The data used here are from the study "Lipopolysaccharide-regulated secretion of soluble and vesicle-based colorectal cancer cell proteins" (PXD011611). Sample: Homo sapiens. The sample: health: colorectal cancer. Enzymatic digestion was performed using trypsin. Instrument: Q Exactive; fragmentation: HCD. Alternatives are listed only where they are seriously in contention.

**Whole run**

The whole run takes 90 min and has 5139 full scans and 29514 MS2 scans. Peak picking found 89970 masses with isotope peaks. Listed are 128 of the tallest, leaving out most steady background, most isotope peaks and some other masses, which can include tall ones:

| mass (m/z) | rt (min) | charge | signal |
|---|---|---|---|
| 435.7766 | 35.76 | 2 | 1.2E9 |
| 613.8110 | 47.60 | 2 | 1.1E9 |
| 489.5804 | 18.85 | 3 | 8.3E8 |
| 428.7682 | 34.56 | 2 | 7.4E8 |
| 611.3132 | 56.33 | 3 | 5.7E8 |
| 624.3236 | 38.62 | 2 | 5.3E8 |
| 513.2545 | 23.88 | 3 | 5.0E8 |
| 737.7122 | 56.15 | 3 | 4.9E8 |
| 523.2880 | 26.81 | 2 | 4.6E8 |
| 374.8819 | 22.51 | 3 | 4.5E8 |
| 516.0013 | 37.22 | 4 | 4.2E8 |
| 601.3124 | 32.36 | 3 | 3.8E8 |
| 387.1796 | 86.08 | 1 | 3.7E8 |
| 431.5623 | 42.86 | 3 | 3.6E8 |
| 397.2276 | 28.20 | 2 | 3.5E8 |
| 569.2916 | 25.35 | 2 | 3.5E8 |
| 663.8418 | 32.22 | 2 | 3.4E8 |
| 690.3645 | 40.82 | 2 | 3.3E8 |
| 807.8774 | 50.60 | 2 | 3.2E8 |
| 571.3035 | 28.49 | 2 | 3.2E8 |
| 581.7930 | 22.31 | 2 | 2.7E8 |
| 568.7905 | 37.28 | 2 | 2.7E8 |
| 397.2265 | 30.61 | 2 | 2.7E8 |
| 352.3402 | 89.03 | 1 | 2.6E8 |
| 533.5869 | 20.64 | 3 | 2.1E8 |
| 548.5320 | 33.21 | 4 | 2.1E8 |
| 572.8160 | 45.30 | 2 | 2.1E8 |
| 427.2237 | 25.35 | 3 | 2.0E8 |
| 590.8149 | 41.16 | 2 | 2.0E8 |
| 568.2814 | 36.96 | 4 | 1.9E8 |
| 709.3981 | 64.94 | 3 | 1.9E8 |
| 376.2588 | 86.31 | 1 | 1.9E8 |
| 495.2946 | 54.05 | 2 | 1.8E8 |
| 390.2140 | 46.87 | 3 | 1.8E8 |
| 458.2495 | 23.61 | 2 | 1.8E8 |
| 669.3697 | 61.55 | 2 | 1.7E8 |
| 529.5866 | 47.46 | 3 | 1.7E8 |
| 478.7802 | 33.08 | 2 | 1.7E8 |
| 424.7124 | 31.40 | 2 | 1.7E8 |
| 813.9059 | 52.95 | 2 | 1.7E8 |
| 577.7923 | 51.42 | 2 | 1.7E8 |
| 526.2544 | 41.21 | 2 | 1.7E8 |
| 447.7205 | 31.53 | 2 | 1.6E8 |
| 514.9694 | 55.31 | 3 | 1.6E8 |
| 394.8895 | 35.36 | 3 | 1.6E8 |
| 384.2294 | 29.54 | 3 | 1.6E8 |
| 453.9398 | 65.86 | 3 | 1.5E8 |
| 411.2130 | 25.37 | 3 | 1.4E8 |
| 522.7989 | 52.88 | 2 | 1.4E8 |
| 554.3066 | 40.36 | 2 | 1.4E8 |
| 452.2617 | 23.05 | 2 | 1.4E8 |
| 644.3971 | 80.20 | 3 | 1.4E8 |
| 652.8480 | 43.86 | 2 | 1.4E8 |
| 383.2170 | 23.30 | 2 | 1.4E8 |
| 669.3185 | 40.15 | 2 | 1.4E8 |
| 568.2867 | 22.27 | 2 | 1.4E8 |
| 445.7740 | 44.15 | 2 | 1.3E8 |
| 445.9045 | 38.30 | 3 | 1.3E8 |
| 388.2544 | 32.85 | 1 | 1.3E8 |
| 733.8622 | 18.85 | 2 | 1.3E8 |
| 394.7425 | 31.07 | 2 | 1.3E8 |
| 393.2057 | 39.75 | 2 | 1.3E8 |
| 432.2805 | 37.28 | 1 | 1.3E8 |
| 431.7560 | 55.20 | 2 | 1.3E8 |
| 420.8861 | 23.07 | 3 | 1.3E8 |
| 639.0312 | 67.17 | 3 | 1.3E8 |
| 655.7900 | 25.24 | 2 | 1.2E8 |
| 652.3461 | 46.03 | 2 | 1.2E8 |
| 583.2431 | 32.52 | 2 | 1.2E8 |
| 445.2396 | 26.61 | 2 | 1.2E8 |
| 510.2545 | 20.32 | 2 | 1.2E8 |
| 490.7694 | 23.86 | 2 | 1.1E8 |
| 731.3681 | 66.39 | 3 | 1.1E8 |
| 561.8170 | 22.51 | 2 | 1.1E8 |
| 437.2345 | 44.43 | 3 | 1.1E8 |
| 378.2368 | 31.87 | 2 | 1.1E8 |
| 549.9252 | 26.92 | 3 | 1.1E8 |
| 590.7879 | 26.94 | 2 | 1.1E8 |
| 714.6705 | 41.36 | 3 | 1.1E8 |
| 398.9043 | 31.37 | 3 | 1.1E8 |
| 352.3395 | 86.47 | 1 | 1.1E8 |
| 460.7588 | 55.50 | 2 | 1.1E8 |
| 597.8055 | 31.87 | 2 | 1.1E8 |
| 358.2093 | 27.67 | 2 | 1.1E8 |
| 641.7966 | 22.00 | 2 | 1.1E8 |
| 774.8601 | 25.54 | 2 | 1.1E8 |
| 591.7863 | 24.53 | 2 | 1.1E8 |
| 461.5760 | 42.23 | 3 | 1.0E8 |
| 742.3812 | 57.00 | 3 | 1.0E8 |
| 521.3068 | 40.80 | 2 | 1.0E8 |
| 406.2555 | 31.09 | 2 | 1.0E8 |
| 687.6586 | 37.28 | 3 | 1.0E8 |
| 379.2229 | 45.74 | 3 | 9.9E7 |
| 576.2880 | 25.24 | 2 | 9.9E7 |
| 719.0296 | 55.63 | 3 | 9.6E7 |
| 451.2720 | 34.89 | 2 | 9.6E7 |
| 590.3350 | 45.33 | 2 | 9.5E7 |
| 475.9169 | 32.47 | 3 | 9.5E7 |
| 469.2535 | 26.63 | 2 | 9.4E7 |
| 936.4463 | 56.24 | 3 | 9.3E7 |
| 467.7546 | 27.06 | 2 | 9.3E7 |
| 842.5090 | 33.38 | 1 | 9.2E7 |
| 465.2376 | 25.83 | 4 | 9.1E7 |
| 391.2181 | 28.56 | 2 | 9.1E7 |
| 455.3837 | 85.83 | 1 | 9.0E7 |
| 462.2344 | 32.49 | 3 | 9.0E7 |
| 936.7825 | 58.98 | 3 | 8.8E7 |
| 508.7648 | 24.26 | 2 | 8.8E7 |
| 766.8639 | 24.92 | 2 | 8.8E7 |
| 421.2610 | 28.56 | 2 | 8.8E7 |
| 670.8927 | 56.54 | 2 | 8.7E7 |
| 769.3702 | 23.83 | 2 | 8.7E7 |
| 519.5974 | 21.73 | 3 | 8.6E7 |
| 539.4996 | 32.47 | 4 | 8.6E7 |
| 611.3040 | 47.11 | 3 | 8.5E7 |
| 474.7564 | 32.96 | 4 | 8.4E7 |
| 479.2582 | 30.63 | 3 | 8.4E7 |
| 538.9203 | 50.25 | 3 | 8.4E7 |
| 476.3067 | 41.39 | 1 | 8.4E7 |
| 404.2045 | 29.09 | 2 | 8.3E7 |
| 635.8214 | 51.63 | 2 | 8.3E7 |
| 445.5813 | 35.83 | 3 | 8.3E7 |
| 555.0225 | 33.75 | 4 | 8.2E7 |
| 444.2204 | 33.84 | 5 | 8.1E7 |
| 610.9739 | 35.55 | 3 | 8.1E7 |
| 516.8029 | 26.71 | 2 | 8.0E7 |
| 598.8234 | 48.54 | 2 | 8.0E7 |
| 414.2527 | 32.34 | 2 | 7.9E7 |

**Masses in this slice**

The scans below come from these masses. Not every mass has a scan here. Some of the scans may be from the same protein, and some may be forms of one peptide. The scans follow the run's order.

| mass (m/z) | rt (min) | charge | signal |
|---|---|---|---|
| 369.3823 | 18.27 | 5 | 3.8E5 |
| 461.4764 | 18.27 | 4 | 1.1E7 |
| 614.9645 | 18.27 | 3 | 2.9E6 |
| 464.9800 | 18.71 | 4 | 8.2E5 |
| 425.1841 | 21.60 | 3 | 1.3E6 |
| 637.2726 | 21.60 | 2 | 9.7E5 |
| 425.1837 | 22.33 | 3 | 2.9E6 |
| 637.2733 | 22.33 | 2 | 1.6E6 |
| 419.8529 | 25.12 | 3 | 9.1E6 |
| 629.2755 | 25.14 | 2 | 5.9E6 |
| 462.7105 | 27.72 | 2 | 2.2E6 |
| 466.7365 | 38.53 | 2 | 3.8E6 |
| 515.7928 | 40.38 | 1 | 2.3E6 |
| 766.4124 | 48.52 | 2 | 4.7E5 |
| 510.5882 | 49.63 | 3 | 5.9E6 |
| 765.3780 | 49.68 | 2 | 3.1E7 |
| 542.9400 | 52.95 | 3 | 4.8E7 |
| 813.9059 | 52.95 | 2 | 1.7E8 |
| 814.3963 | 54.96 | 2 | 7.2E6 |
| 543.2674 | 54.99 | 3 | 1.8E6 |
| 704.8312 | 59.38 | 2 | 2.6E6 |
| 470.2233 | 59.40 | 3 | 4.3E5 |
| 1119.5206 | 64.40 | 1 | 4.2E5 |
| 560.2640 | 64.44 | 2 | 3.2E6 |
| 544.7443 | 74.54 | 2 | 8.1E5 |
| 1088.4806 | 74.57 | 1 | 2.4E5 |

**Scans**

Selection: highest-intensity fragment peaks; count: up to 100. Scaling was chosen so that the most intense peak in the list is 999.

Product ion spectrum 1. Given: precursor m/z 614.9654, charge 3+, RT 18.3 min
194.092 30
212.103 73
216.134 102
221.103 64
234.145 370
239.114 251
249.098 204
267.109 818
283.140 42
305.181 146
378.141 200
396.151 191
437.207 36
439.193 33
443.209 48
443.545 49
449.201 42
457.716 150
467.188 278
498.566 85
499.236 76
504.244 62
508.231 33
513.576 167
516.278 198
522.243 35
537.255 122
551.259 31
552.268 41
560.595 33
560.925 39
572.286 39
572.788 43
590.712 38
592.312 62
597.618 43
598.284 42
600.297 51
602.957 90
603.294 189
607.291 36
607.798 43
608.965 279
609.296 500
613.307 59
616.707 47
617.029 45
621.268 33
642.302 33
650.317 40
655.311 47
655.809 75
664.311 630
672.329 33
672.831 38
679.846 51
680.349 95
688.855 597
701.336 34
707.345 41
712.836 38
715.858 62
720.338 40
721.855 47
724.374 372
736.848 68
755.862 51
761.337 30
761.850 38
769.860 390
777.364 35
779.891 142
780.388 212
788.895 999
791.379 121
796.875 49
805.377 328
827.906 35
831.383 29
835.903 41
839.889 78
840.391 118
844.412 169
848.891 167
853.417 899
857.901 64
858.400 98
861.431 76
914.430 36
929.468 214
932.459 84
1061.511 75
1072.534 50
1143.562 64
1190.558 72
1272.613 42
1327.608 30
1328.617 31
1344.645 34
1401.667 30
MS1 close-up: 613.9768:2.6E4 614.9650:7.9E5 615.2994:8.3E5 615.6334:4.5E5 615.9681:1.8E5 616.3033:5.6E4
Peak annotations: {"internal-NP": 212.103, "y2-H2O": 216.134, "y2": 234.145, "a2": 239.114, "b2-H2O": 249.098, "b2": 267.109, "internal-PNA": 283.140, "y3": 305.181, "b3-H2O": 378.141, "b3": 396.151, "a4": 439.193, "b8-NH3²⁺": 449.201, "b8²⁺": 457.716, "b4": 467.188, "y5": 516.278, "b11-H2O²⁺": 598.284, "b11²⁺": 607.291, "b11²⁺ 13C": 607.798, "parent-H2O³⁺": 608.965, "parent-NH3³⁺": 609.296, "b6": 621.268, "b12-H2O²⁺": 655.311, "b12-H2O²⁺ 13C": 655.809, "b12²⁺": 664.311, "y13-H2O²⁺": 679.846, "y13²⁺": 688.855, "b13²⁺": 712.836, "y14-NH3²⁺": 715.858, "y14²⁺": 724.374, "b14²⁺": 769.860, "y15-H2O²⁺": 779.891, "y15-NH3²⁺": 780.388, "y15²⁺": 788.895, "b15²⁺": 805.377, "b16-H2O²⁺": 839.889, "b16-H2O²⁺ 13C": 840.391, "y16-H2O²⁺": 844.412, "b16²⁺": 848.891, "y16²⁺": 853.417, "b8": 914.430, "y9": 929.468, "b12": 1327.608, "b12 13C": 1328.617}
Top hit: HEEAPGHRPTTNPNASK
Conf.: 0.99
Could also be: none in contention

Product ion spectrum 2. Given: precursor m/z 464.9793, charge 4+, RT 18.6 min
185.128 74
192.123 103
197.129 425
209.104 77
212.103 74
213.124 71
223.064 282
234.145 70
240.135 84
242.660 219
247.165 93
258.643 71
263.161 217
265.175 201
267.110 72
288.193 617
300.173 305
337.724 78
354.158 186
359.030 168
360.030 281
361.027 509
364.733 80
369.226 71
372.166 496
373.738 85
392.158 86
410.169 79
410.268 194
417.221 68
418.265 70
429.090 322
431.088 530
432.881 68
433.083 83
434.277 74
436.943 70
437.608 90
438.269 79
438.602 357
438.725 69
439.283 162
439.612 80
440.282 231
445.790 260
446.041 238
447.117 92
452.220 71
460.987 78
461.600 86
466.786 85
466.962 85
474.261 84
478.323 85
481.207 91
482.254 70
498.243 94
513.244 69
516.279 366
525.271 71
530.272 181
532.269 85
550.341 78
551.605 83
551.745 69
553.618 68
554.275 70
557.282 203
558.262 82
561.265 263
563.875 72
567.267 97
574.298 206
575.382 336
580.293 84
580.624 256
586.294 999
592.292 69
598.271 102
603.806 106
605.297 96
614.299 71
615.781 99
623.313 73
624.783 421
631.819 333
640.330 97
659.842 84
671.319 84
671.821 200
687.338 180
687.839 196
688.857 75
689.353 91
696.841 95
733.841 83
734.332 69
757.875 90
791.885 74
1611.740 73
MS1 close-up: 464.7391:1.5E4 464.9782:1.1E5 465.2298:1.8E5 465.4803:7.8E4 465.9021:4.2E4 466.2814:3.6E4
Peak annotations: {"y2": 234.145, "y5²⁺": 258.643, "b2": 267.110, "b3-H2O": 392.158, "b3": 410.169, "b4": 481.207, "y5": 516.279, "b11-H2O²⁺": 605.297, "b11²⁺": 614.299, "y12-NH3²⁺": 631.819, "y12²⁺": 640.330, "b12²⁺": 671.319, "y13²⁺": 688.857, "y13²⁺ 13C": 689.353}
Top hit: HEE(me)APGHRPTTNPNASK
Conf.: 0.35
Could also be: none in contention

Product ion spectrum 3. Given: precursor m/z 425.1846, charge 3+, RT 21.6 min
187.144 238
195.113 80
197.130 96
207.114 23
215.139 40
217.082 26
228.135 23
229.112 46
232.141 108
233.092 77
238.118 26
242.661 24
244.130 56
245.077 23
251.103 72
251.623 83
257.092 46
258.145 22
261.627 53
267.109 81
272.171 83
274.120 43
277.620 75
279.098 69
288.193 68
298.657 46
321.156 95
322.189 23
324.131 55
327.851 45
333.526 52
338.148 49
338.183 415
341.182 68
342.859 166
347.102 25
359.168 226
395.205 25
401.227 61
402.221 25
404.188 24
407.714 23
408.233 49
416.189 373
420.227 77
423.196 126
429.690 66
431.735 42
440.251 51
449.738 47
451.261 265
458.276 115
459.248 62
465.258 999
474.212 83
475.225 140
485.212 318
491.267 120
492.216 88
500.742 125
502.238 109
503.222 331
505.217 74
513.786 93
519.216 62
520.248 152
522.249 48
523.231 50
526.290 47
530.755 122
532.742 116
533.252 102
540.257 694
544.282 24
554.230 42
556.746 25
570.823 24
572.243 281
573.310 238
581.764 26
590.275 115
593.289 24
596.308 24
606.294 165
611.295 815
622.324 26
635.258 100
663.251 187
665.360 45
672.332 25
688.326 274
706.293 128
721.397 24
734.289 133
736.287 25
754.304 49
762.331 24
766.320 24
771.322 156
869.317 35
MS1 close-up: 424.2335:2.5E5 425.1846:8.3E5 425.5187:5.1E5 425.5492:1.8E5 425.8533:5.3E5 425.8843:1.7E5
Peak annotations: {"y2-NH3": 321.156, "y2": 338.183, "b3": 359.168, "b4": 416.189, "a5": 475.225, "b5-H2O": 485.212, "b5": 503.222, "y3-H2O": 522.249, "y3-NH3": 523.231, "y3": 540.257, "y4": 611.295, "a6": 635.258, "b6": 663.251, "a7": 706.293, "b7": 734.289, "y5-NH3": 754.304, "y5": 771.322}
Top hit: RSDGSC(cam)AW(ox)YR
Conf.: 0.90
Could also be: none in contention

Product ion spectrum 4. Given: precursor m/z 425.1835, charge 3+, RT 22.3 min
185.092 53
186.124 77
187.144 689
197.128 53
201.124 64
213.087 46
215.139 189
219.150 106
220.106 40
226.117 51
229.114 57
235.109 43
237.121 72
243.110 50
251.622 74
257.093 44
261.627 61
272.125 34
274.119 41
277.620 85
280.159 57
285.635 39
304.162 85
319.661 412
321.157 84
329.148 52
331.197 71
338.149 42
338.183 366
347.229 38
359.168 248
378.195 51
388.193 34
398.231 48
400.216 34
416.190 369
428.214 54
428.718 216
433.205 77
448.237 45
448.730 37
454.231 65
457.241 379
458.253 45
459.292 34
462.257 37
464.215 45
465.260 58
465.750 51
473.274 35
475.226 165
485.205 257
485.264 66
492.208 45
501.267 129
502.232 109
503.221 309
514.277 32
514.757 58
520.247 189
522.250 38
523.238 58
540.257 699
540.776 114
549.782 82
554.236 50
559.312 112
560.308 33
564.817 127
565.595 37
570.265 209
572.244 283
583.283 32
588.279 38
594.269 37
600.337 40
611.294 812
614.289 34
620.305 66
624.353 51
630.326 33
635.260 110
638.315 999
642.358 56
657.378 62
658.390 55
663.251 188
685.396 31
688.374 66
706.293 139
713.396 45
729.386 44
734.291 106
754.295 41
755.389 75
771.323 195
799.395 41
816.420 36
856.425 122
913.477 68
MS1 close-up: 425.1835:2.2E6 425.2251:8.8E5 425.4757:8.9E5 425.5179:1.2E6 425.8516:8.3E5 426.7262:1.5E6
Same precursor as scan 3. Recurring here: scan 3's b4, b5, b6, b7, y2, y3, y4 and y5.
Peak annotations: {"b5-H2O²⁺": 243.110, "y2-NH3": 321.157, "y2": 338.183, "b3": 359.168, "a4": 388.193, "b4": 416.190, "a5": 475.226, "b5": 503.221, "y3-H2O": 522.250, "y3": 540.257, "y4-NH3": 594.269, "y4": 611.294, "a6": 635.260, "b6": 663.251, "a7": 706.293, "b7": 734.291, "y5-NH3": 754.295, "y5": 771.323}
Top hit: RSDGSC(cam)AW(ox)YR
Conf.: 0.90
Could also be: none in contention

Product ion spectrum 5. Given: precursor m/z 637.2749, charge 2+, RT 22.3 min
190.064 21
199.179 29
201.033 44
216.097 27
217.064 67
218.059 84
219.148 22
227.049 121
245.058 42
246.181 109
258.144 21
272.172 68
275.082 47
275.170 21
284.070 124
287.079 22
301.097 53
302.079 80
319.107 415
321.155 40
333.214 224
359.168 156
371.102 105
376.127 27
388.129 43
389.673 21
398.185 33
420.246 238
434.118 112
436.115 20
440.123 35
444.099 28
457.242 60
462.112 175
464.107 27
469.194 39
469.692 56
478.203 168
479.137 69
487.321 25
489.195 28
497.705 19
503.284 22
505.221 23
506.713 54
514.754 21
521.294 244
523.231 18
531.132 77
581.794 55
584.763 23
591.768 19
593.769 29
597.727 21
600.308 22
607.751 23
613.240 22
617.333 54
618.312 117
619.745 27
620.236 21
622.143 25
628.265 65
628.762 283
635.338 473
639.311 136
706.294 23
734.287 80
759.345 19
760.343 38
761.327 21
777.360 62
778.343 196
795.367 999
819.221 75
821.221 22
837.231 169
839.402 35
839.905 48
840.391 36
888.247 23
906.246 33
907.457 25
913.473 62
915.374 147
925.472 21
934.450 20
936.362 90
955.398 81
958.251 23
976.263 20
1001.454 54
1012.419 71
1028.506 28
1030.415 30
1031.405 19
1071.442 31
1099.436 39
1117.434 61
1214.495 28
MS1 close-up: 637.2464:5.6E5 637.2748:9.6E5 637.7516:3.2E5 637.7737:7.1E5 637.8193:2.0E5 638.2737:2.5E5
Peak annotations: {"y2-NH3": 321.155, "b3": 359.168, "y3-NH3": 523.231, "parent-H2O²⁺": 628.265, "parent-NH3²⁺": 628.762, "a7": 706.294, "b7": 734.287, "y7": 915.374, "b8": 936.362, "y8": 1030.415, "b9": 1099.436, "y9": 1117.434}
Top hit: RSDGSC(cam)AW(ox)YR
Conf.: 0.40
Could also be: none in contention

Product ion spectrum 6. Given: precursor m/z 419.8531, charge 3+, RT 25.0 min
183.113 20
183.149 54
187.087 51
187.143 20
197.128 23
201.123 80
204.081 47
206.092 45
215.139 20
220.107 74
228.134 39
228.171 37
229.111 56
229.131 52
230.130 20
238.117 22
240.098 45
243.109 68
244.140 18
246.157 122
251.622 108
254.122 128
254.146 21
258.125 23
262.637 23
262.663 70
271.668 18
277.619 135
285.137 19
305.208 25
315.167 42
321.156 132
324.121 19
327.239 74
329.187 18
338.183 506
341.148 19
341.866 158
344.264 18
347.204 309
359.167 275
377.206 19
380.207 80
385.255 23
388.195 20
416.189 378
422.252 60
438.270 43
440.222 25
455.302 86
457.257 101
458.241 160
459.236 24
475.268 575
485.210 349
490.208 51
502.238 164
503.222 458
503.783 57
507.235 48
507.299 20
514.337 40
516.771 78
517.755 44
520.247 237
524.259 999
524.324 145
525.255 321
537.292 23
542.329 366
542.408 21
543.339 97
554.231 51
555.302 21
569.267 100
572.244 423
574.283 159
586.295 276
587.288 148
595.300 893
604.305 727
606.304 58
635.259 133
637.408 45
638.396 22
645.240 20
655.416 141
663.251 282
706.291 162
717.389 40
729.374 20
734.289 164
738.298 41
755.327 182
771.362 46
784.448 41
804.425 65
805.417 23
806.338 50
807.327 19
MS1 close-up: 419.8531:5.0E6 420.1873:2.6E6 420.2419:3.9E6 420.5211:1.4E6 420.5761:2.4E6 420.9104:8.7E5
Against scan 4, the neutral mass is about 15.99 Da lighter. Recurring here: that scan's b3, b4, b5, b6, b7 and y2. Shifted by that mass: scan 4's y3 to 524.259, y4 to 595.300, y5 to 755.327.
Peak annotations: {"b5-H2O²⁺": 243.109, "b2": 244.140, "y3-NH3²⁺": 254.122, "y3²⁺": 262.637, "y2-NH3": 321.156, "y2": 338.183, "b3": 359.167, "a4": 388.195, "b4": 416.189, "b5-H2O": 485.210, "b5": 503.222, "y3-NH3": 507.235, "y3": 524.259, "y4": 595.300, "a6": 635.259, "b6-H2O": 645.240, "b6": 663.251, "a7": 706.291, "b7": 734.289, "y5-NH3": 738.298, "y5": 755.327}
Top hit: RSDGSC(cam)AWYR
Conf.: 0.99
Could also be: none in contention
Probable second peptide in the scan: KVVQSLEQTAR (3+), giving b2 228.171, y2 246.157, b3 327.239, y3 347.204, b5 542.329, y5 604.305, b6 655.416, y6 717.389, y7 804.425

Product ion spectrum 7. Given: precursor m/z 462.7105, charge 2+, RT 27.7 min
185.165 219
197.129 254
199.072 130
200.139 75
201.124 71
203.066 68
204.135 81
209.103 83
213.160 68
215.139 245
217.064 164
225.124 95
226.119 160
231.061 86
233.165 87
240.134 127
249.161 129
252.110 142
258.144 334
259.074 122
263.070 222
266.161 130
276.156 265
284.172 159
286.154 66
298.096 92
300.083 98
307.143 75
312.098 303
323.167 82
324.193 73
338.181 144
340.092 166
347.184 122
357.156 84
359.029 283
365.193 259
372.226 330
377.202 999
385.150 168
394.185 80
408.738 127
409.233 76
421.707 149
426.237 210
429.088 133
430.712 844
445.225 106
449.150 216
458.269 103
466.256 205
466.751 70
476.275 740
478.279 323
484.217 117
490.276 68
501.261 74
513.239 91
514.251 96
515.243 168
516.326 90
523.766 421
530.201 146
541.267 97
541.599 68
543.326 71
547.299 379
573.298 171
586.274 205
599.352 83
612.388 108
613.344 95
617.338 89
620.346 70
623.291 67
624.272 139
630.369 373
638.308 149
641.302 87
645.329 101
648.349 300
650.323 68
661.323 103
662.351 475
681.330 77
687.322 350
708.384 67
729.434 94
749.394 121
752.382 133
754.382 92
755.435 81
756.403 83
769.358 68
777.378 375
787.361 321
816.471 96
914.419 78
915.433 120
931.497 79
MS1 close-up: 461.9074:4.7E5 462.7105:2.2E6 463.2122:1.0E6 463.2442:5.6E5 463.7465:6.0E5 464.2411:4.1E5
Peak annotations: {"b2-CH4SO": 199.072, "y2-H2O": 258.144, "b2": 263.070, "y2": 276.156, "y5-NH3²⁺": 323.167, "y3": 377.202, "b3-CH4SO": 385.150, "parent-CH4SO²⁺": 430.712, "b3": 449.150, "y4": 476.275, "b4-CH4SO": 484.217, "y5-NH3": 645.329, "y5": 662.351, "y6": 777.378}
Top hit: M(ox)DWVTEK
Conf.: 0.99
Could also be: none in contention

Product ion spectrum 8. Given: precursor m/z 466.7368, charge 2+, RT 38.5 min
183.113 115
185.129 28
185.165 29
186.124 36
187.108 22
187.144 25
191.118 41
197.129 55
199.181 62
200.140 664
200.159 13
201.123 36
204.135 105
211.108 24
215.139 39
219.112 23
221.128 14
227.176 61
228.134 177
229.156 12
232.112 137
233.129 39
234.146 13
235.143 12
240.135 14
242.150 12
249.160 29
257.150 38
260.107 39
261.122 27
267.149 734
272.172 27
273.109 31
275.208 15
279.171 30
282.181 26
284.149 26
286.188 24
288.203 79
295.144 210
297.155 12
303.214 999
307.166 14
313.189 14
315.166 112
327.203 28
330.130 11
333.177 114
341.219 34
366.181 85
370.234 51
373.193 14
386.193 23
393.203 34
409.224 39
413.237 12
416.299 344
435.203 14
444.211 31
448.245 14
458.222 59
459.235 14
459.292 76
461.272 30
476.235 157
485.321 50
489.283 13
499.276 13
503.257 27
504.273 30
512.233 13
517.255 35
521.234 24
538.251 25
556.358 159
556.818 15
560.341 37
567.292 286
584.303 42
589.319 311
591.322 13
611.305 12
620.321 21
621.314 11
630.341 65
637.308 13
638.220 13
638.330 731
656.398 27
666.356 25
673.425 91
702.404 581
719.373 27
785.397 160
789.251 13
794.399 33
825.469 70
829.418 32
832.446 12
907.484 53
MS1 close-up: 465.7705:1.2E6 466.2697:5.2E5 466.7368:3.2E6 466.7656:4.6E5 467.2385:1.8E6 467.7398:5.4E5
Peak annotations: {"internal-FA-CO": 191.118, "internal-FA": 219.112, "a2": 267.149, "y4²⁺": 284.149, "y2-NH3": 286.188, "b2": 295.144, "y2": 303.214, "b3": 366.181, "y6²⁺": 393.203, "y3": 416.299, "parent-NH3²⁺": 458.222, "y4": 567.292, "y5": 638.330, "y6": 785.397}
Top hit: FFAC(triox)IKR
Conf.: 0.90
Could also be: none in contention

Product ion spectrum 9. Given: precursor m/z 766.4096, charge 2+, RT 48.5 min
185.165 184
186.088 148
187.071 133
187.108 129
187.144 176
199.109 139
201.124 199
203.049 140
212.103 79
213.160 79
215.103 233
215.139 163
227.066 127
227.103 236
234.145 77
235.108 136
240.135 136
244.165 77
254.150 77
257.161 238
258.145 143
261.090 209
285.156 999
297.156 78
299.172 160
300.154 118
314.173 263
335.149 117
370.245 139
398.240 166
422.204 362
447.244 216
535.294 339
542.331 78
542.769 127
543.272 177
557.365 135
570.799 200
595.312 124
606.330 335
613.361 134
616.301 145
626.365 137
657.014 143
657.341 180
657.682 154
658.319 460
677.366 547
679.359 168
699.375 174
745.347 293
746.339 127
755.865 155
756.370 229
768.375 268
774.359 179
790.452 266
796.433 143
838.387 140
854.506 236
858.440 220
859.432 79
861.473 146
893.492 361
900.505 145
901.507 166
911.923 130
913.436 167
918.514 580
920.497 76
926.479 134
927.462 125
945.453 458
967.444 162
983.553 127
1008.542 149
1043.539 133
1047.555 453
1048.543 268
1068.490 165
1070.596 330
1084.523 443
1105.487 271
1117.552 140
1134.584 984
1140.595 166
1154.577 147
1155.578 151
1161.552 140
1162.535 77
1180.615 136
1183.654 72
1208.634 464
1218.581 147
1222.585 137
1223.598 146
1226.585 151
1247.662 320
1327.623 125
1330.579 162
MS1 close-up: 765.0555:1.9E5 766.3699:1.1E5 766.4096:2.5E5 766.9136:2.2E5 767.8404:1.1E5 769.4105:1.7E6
Peak annotations: {"a3": 257.161, "y2-NH3": 258.145, "b3": 285.156, "internal-GQL": 299.172, "a4": 370.245, "b4": 398.240, "y3": 422.204, "y4": 535.294, "y5-CH4SO": 542.331, "y5": 606.330, "y6": 677.366, "y13-H2O²⁺": 679.359, "y7": 790.452, "y9-CH4SO": 854.506, "y8": 861.473, "y9": 918.514, "y10-CH4SO": 983.553, "y10": 1047.555, "y11-NH3": 1117.552, "y11": 1134.584, "y12": 1247.662}
Top hit: VGQLSEGAIAAIM(ox)QK
Conf.: 0.99
Could also be: none in contention

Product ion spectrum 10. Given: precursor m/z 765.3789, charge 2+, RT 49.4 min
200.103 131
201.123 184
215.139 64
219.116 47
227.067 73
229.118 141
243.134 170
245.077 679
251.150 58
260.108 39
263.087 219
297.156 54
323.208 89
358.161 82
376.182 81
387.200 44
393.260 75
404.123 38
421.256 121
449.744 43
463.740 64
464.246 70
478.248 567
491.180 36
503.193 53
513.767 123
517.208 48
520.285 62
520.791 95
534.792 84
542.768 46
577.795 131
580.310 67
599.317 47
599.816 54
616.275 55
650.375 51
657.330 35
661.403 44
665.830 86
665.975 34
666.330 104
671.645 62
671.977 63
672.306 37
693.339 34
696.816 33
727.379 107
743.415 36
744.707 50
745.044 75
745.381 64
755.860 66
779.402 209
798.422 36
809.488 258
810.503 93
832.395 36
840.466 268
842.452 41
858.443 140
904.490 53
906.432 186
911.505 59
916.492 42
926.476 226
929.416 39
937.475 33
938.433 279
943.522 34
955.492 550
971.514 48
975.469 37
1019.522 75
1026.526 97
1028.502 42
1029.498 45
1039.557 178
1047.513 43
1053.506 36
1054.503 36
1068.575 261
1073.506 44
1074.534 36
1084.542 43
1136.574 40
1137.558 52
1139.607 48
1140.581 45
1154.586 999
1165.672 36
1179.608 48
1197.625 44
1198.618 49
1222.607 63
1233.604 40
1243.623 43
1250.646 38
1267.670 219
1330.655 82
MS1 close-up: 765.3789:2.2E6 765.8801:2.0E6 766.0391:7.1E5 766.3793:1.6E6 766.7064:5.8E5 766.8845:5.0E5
Peak annotations: {"b3": 200.103, "y2-H2O": 245.077, "y2": 263.087, "b4": 297.156, "internal-PPK": 323.208, "y3-H2O": 358.161, "b9²⁺": 463.740, "b9²⁺ 13C": 464.246, "b10²⁺": 520.285, "b11²⁺": 577.795, "internal-PPKQE": 580.310, "y11²⁺": 665.830, "y11²⁺ 13C": 666.330, "internal-PPKQEF": 727.379, "b8": 779.402, "b9": 926.476, "b10": 1039.557, "b11-H2O": 1136.574, "b11-NH3": 1137.558, "b11": 1154.586, "y10": 1233.604, "b12-NH3": 1250.646, "b12": 1267.670, "y11": 1330.655}
Top hit: GAAPPKQEFLDIED
Conf.: 0.99
Could also be: none in contention

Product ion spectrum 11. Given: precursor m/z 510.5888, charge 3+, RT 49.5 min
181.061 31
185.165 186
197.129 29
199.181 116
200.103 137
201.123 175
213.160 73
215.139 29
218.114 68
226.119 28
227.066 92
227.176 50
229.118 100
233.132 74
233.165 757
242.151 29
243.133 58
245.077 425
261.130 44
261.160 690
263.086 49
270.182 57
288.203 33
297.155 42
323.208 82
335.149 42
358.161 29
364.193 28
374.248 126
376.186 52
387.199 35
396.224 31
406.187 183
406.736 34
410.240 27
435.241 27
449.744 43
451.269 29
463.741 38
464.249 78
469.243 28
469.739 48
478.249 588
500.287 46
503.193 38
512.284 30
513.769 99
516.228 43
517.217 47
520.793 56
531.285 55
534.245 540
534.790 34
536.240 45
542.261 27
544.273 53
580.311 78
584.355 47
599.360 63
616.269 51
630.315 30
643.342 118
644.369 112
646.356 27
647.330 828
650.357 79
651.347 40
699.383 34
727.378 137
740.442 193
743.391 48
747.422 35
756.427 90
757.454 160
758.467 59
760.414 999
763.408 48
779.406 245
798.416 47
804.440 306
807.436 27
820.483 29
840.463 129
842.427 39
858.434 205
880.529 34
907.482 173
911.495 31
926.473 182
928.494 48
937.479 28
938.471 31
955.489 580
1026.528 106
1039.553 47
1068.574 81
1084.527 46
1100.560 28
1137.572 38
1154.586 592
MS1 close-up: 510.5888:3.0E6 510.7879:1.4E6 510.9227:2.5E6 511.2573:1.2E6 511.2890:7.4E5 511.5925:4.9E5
The same neutral mass as scan 10, at another charge and at about the same time. Shared peaks include that scan's b3, b4, b8, b9, b9²⁺, b10, b11 and y2.
Peak annotations: {"b3": 200.103, "y2-H2O": 245.077, "y2": 263.086, "b4": 297.155, "y3-H2O": 358.161, "b9²⁺": 463.741, "b7": 650.357, "b8": 779.406, "b9": 926.473, "b10": 1039.553, "b11": 1154.586}
Top hit: GAAPPKQEFLDIED
Conf.: 0.99
Could also be: none in contention

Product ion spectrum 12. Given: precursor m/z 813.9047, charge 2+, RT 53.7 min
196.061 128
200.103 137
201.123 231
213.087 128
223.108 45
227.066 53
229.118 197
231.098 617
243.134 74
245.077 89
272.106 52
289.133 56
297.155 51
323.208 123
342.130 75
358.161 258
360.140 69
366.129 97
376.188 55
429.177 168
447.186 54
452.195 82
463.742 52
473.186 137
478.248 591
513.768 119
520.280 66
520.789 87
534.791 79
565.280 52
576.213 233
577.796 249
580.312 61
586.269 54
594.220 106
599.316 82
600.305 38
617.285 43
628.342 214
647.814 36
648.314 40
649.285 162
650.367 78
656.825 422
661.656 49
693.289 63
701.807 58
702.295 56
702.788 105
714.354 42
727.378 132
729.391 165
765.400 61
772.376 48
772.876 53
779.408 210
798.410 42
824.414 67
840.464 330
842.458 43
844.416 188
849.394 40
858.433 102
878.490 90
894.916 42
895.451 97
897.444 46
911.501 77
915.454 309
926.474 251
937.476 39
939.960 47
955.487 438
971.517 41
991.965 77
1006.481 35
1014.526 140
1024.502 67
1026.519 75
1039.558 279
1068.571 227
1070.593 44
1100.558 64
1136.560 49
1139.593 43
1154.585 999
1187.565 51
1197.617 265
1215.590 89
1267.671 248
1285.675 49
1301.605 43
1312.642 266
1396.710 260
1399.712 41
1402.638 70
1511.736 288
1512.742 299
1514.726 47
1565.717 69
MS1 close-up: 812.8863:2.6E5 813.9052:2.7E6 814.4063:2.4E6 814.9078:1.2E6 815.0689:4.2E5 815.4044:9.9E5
Against scan 11, this peptide measures about 97.05 Da heavier. The peaks in common include that scan's b3, b4, b7, b8, b9, b9²⁺, b10 and b11. Shifted by that mass: that scan's y2 to 360.140 (y3 here).
Peak annotations: {"b3": 200.103, "y2-H2O": 213.087, "y2": 231.098, "b4": 297.155, "internal-PPK": 323.208, "y3-H2O": 342.130, "internal-DIE": 358.161, "y3": 360.140, "internal-FLD": 376.188, "b9²⁺": 463.742, "internal-DIED": 473.186, "b10²⁺": 520.280, "b11²⁺": 577.796, "internal-PPKQE": 580.312, "b7": 650.367, "y11-H2O²⁺": 656.825, "y12²⁺": 714.354, "internal-PPKQEF": 727.378, "b8": 779.408, "b9": 926.474, "b10": 1039.558, "b11": 1154.585, "y10-H2O": 1215.590, "b12": 1267.671, "y11-H2O": 1312.642, "b13": 1396.710, "b14": 1511.736, "b14 13C": 1512.742}
Top hit: GAAPPKQEFLDIEDP
Conf.: 0.99
Could also be: none in contention

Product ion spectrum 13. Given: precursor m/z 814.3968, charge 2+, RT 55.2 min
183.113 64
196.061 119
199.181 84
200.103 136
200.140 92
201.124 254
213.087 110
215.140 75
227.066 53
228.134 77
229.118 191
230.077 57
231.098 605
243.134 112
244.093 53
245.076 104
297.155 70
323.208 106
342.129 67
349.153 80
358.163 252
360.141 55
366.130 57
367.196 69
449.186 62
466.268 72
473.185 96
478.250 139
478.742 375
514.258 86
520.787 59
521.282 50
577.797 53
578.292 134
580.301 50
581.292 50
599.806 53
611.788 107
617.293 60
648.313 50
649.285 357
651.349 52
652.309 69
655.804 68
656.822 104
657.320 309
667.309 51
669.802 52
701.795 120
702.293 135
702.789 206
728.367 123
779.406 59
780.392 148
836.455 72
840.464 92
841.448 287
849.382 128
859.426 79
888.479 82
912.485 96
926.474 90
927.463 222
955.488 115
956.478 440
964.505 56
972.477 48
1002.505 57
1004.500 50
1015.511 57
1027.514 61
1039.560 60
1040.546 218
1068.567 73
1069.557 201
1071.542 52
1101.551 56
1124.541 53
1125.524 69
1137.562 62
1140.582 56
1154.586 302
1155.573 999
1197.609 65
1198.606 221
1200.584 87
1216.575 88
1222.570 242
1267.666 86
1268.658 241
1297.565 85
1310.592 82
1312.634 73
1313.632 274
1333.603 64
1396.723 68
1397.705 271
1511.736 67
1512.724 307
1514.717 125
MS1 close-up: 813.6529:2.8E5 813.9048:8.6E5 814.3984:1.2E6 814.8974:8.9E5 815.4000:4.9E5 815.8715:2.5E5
Relative to scan 12, the neutral mass is about 0.98 Da heavier. Recurring here: scan 12's b3, b4, y2 and y3. Moved by the same mass: that scan's b7 to 651.349, b8 to 780.392, b9 to 927.463, b10 to 1040.546, b11 to 1155.573.
Peak annotations: {"b3": 200.103, "y2-H2O": 213.087, "y2": 231.098, "b4": 297.155, "internal-PPK": 323.208, "y3-H2O": 342.129, "internal-DIE": 358.163, "y3": 360.141, "b11²⁺": 578.292, "internal-PPKQ(deam)E": 581.292, "b7": 651.349, "y11-H2O²⁺": 657.320, "internal-PPKQ(deam)EF": 728.367, "b8": 780.392, "b9": 927.463, "b10": 1040.546, "b11-H2O": 1137.562, "b11": 1155.573, "y10-H2O": 1216.575, "b12": 1268.658, "y11-H2O": 1313.632, "b13": 1397.705, "b14": 1512.724}
Top hit: GAAPPKQ(deam)EFLDIEDP
Conf.: 0.95
Could also be: none in contention

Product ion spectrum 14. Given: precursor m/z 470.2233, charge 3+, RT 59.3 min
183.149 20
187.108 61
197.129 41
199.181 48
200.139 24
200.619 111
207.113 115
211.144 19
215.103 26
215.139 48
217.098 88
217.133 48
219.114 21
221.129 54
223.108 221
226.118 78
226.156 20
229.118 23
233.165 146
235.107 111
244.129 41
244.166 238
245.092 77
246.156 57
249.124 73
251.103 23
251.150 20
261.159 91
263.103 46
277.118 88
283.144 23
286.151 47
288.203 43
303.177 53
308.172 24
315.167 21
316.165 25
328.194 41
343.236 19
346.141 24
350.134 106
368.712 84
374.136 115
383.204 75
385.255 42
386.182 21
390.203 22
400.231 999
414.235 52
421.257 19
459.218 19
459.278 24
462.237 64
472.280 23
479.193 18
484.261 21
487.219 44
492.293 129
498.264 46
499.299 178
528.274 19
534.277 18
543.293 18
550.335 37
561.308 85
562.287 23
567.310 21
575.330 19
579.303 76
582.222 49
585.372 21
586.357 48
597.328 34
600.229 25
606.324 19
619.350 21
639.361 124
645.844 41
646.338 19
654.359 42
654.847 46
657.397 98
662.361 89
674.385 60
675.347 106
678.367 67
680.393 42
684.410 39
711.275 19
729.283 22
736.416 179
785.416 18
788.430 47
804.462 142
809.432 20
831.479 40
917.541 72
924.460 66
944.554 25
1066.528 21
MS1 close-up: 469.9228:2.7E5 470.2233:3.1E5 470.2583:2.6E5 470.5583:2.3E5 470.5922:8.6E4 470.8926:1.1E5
Peak annotations: {"y3²⁺": 200.619, "a2": 223.108, "b2": 251.103, "y2-NH3": 286.151, "y2": 303.177, "internal-SFD": 350.134, "y3-NH3": 383.204, "y3": 400.231, "y4": 499.299, "b5-H2O": 582.222, "b5": 600.229, "y5": 662.361, "b6-H2O": 729.283, "y6": 809.432, "y7": 924.460}
Top hit: SYSFDFYVPQR
Conf.: 0.99
Could also be: none in contention

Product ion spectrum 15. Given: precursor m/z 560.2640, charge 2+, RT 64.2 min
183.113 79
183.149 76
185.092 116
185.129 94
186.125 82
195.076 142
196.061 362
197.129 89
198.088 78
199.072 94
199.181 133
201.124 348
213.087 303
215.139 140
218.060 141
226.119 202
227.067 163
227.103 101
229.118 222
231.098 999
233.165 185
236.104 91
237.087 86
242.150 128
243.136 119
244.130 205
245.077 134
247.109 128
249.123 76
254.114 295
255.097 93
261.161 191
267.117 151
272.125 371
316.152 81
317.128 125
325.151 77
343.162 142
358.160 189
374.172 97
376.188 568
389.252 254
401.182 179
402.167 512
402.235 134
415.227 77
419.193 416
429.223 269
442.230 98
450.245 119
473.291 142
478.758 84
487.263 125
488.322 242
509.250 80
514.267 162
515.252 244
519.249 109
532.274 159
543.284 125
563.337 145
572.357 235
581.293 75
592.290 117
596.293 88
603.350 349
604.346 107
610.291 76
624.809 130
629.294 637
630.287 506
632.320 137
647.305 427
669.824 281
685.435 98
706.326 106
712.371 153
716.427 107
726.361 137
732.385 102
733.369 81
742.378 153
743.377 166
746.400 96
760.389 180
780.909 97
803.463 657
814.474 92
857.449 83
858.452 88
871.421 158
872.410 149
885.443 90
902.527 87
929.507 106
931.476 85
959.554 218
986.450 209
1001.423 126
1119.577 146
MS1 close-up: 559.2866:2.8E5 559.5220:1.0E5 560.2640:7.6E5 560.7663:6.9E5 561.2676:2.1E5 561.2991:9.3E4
Against scan 12, the neutral mass is about 507.28 Da lighter. Shared peaks include scan 12's y2. Moved by the same mass: that scan's b8 to 272.125 (b2 here), b9 to 419.193 (b3 here), b10 to 532.274 (b4 here), b11 to 647.305 (b5 here), b12 to 760.389 (b6 here).
Peak annotations: {"y2-H2O": 213.087, "y2": 231.098, "a2": 244.130, "b2-H2O": 254.114, "b2-NH3": 255.097, "b2": 272.125, "internal-DIE": 358.160, "internal-FLD": 376.188, "b3-H2O": 401.182, "b3-NH3": 402.167, "b3": 419.193, "b4-H2O": 514.267, "b4-NH3": 515.252, "internal-E(me)FLD": 519.249, "b4": 532.274, "b5-H2O": 629.294, "b5": 647.305, "b6-H2O": 742.378, "b6": 760.389, "b7-H2O": 871.421, "b7-NH3": 872.410, "b8-H2O": 986.450}
Top hit: QE(me)FLDIEDP
Conf.: 0.90
Could also be: none in contention

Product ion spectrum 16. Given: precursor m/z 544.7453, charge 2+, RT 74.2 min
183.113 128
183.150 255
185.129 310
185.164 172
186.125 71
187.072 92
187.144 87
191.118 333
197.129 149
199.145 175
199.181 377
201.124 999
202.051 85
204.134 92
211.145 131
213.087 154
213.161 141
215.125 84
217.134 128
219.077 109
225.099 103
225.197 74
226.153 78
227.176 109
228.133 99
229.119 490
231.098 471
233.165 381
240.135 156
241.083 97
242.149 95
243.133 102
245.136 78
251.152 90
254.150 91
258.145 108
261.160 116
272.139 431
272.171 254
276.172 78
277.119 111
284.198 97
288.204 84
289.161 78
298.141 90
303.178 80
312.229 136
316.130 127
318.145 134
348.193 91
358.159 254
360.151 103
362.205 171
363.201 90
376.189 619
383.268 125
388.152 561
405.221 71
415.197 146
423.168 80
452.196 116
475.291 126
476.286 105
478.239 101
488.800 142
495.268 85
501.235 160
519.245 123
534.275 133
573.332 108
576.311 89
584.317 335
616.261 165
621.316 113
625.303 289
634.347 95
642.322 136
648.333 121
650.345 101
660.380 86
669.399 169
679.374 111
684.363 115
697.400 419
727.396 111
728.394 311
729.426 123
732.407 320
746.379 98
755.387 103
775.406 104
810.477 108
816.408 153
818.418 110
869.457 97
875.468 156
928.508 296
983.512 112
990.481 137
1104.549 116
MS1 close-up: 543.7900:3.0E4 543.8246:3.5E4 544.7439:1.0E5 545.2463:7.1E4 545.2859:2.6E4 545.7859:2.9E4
Compared with scan 15, the neutral mass is about 31.04 Da lighter. Recurring here: scan 15's y2. Shifted by that mass: scan 15's b2 to 241.083, b3 to 388.152, b4 to 501.235, b5 to 616.261.
Peak annotations: {"a2": 213.087, "y2": 231.098, "b2": 241.083, "a3": 360.151, "b3": 388.152, "b4": 501.235, "b5": 616.261}
Top hit: (pyro)-QEFLDIEDP
Conf.: 0.90
Could also be: none in contention

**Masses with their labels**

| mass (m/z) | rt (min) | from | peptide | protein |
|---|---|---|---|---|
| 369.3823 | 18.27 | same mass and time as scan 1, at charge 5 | HEEAPGHRPTTNPNASK | CSRP1 |
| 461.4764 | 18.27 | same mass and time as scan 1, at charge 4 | HEEAPGHRPTTNPNASK | CSRP1 |
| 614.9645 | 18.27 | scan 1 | HEEAPGHRPTTNPNASK | CSRP1 |
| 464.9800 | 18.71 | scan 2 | HEE(me)APGHRPTTNPNASK (only a guess) | CSRP1, if the peptide is right |
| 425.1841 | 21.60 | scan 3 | RSDGSC(cam)AW(ox)YR | TIMP2 |
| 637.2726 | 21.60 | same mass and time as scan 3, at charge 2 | RSDGSC(cam)AW(ox)YR | TIMP2 |
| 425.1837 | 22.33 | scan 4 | RSDGSC(cam)AW(ox)YR | TIMP2 |
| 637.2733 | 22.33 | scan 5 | RSDGSC(cam)AW(ox)YR (only a guess) | TIMP2, if the peptide is right |
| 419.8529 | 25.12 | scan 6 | RSDGSC(cam)AWYR | TIMP2 |
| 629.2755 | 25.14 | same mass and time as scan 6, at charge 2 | RSDGSC(cam)AWYR | TIMP2 |
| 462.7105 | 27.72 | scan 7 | M(ox)DWVTEK | TIMP2 |
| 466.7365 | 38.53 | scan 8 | FFAC(triox)IKR | TIMP2 |
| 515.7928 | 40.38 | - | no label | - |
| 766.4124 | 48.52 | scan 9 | VGQLSEGAIAAIM(ox)QK | RPA1 |
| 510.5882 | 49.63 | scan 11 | GAAPPKQEFLDIED | TIMP2 |
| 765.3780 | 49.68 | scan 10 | GAAPPKQEFLDIED | TIMP2 |
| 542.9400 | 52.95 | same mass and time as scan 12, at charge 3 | GAAPPKQEFLDIEDP | TIMP2 |
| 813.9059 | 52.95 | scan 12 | GAAPPKQEFLDIEDP | TIMP2 |
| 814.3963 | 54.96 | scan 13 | GAAPPKQ(deam)EFLDIEDP | TIMP2 |
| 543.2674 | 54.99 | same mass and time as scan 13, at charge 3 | GAAPPKQ(deam)EFLDIEDP | TIMP2 |
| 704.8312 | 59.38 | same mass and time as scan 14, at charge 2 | SYSFDFYVPQR | OAF |
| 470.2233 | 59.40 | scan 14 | SYSFDFYVPQR | OAF |
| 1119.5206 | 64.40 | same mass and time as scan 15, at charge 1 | QE(me)FLDIEDP | TIMP2 |
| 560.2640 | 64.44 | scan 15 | QE(me)FLDIEDP | TIMP2 |
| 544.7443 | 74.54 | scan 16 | (pyro)-QEFLDIEDP | TIMP2 |
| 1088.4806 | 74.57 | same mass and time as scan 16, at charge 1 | (pyro)-QEFLDIEDP | TIMP2 |

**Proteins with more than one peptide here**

- Scans 3, 4, 6, 7, 8, 10, 11, 12, 13, 15 and 16: 6 peptides of Metalloproteinase inhibitor 2 (TIMP2, P16035). These scans cover residues 175-181 and 190-220 of its 220 residues. Scan 5 may belong here too.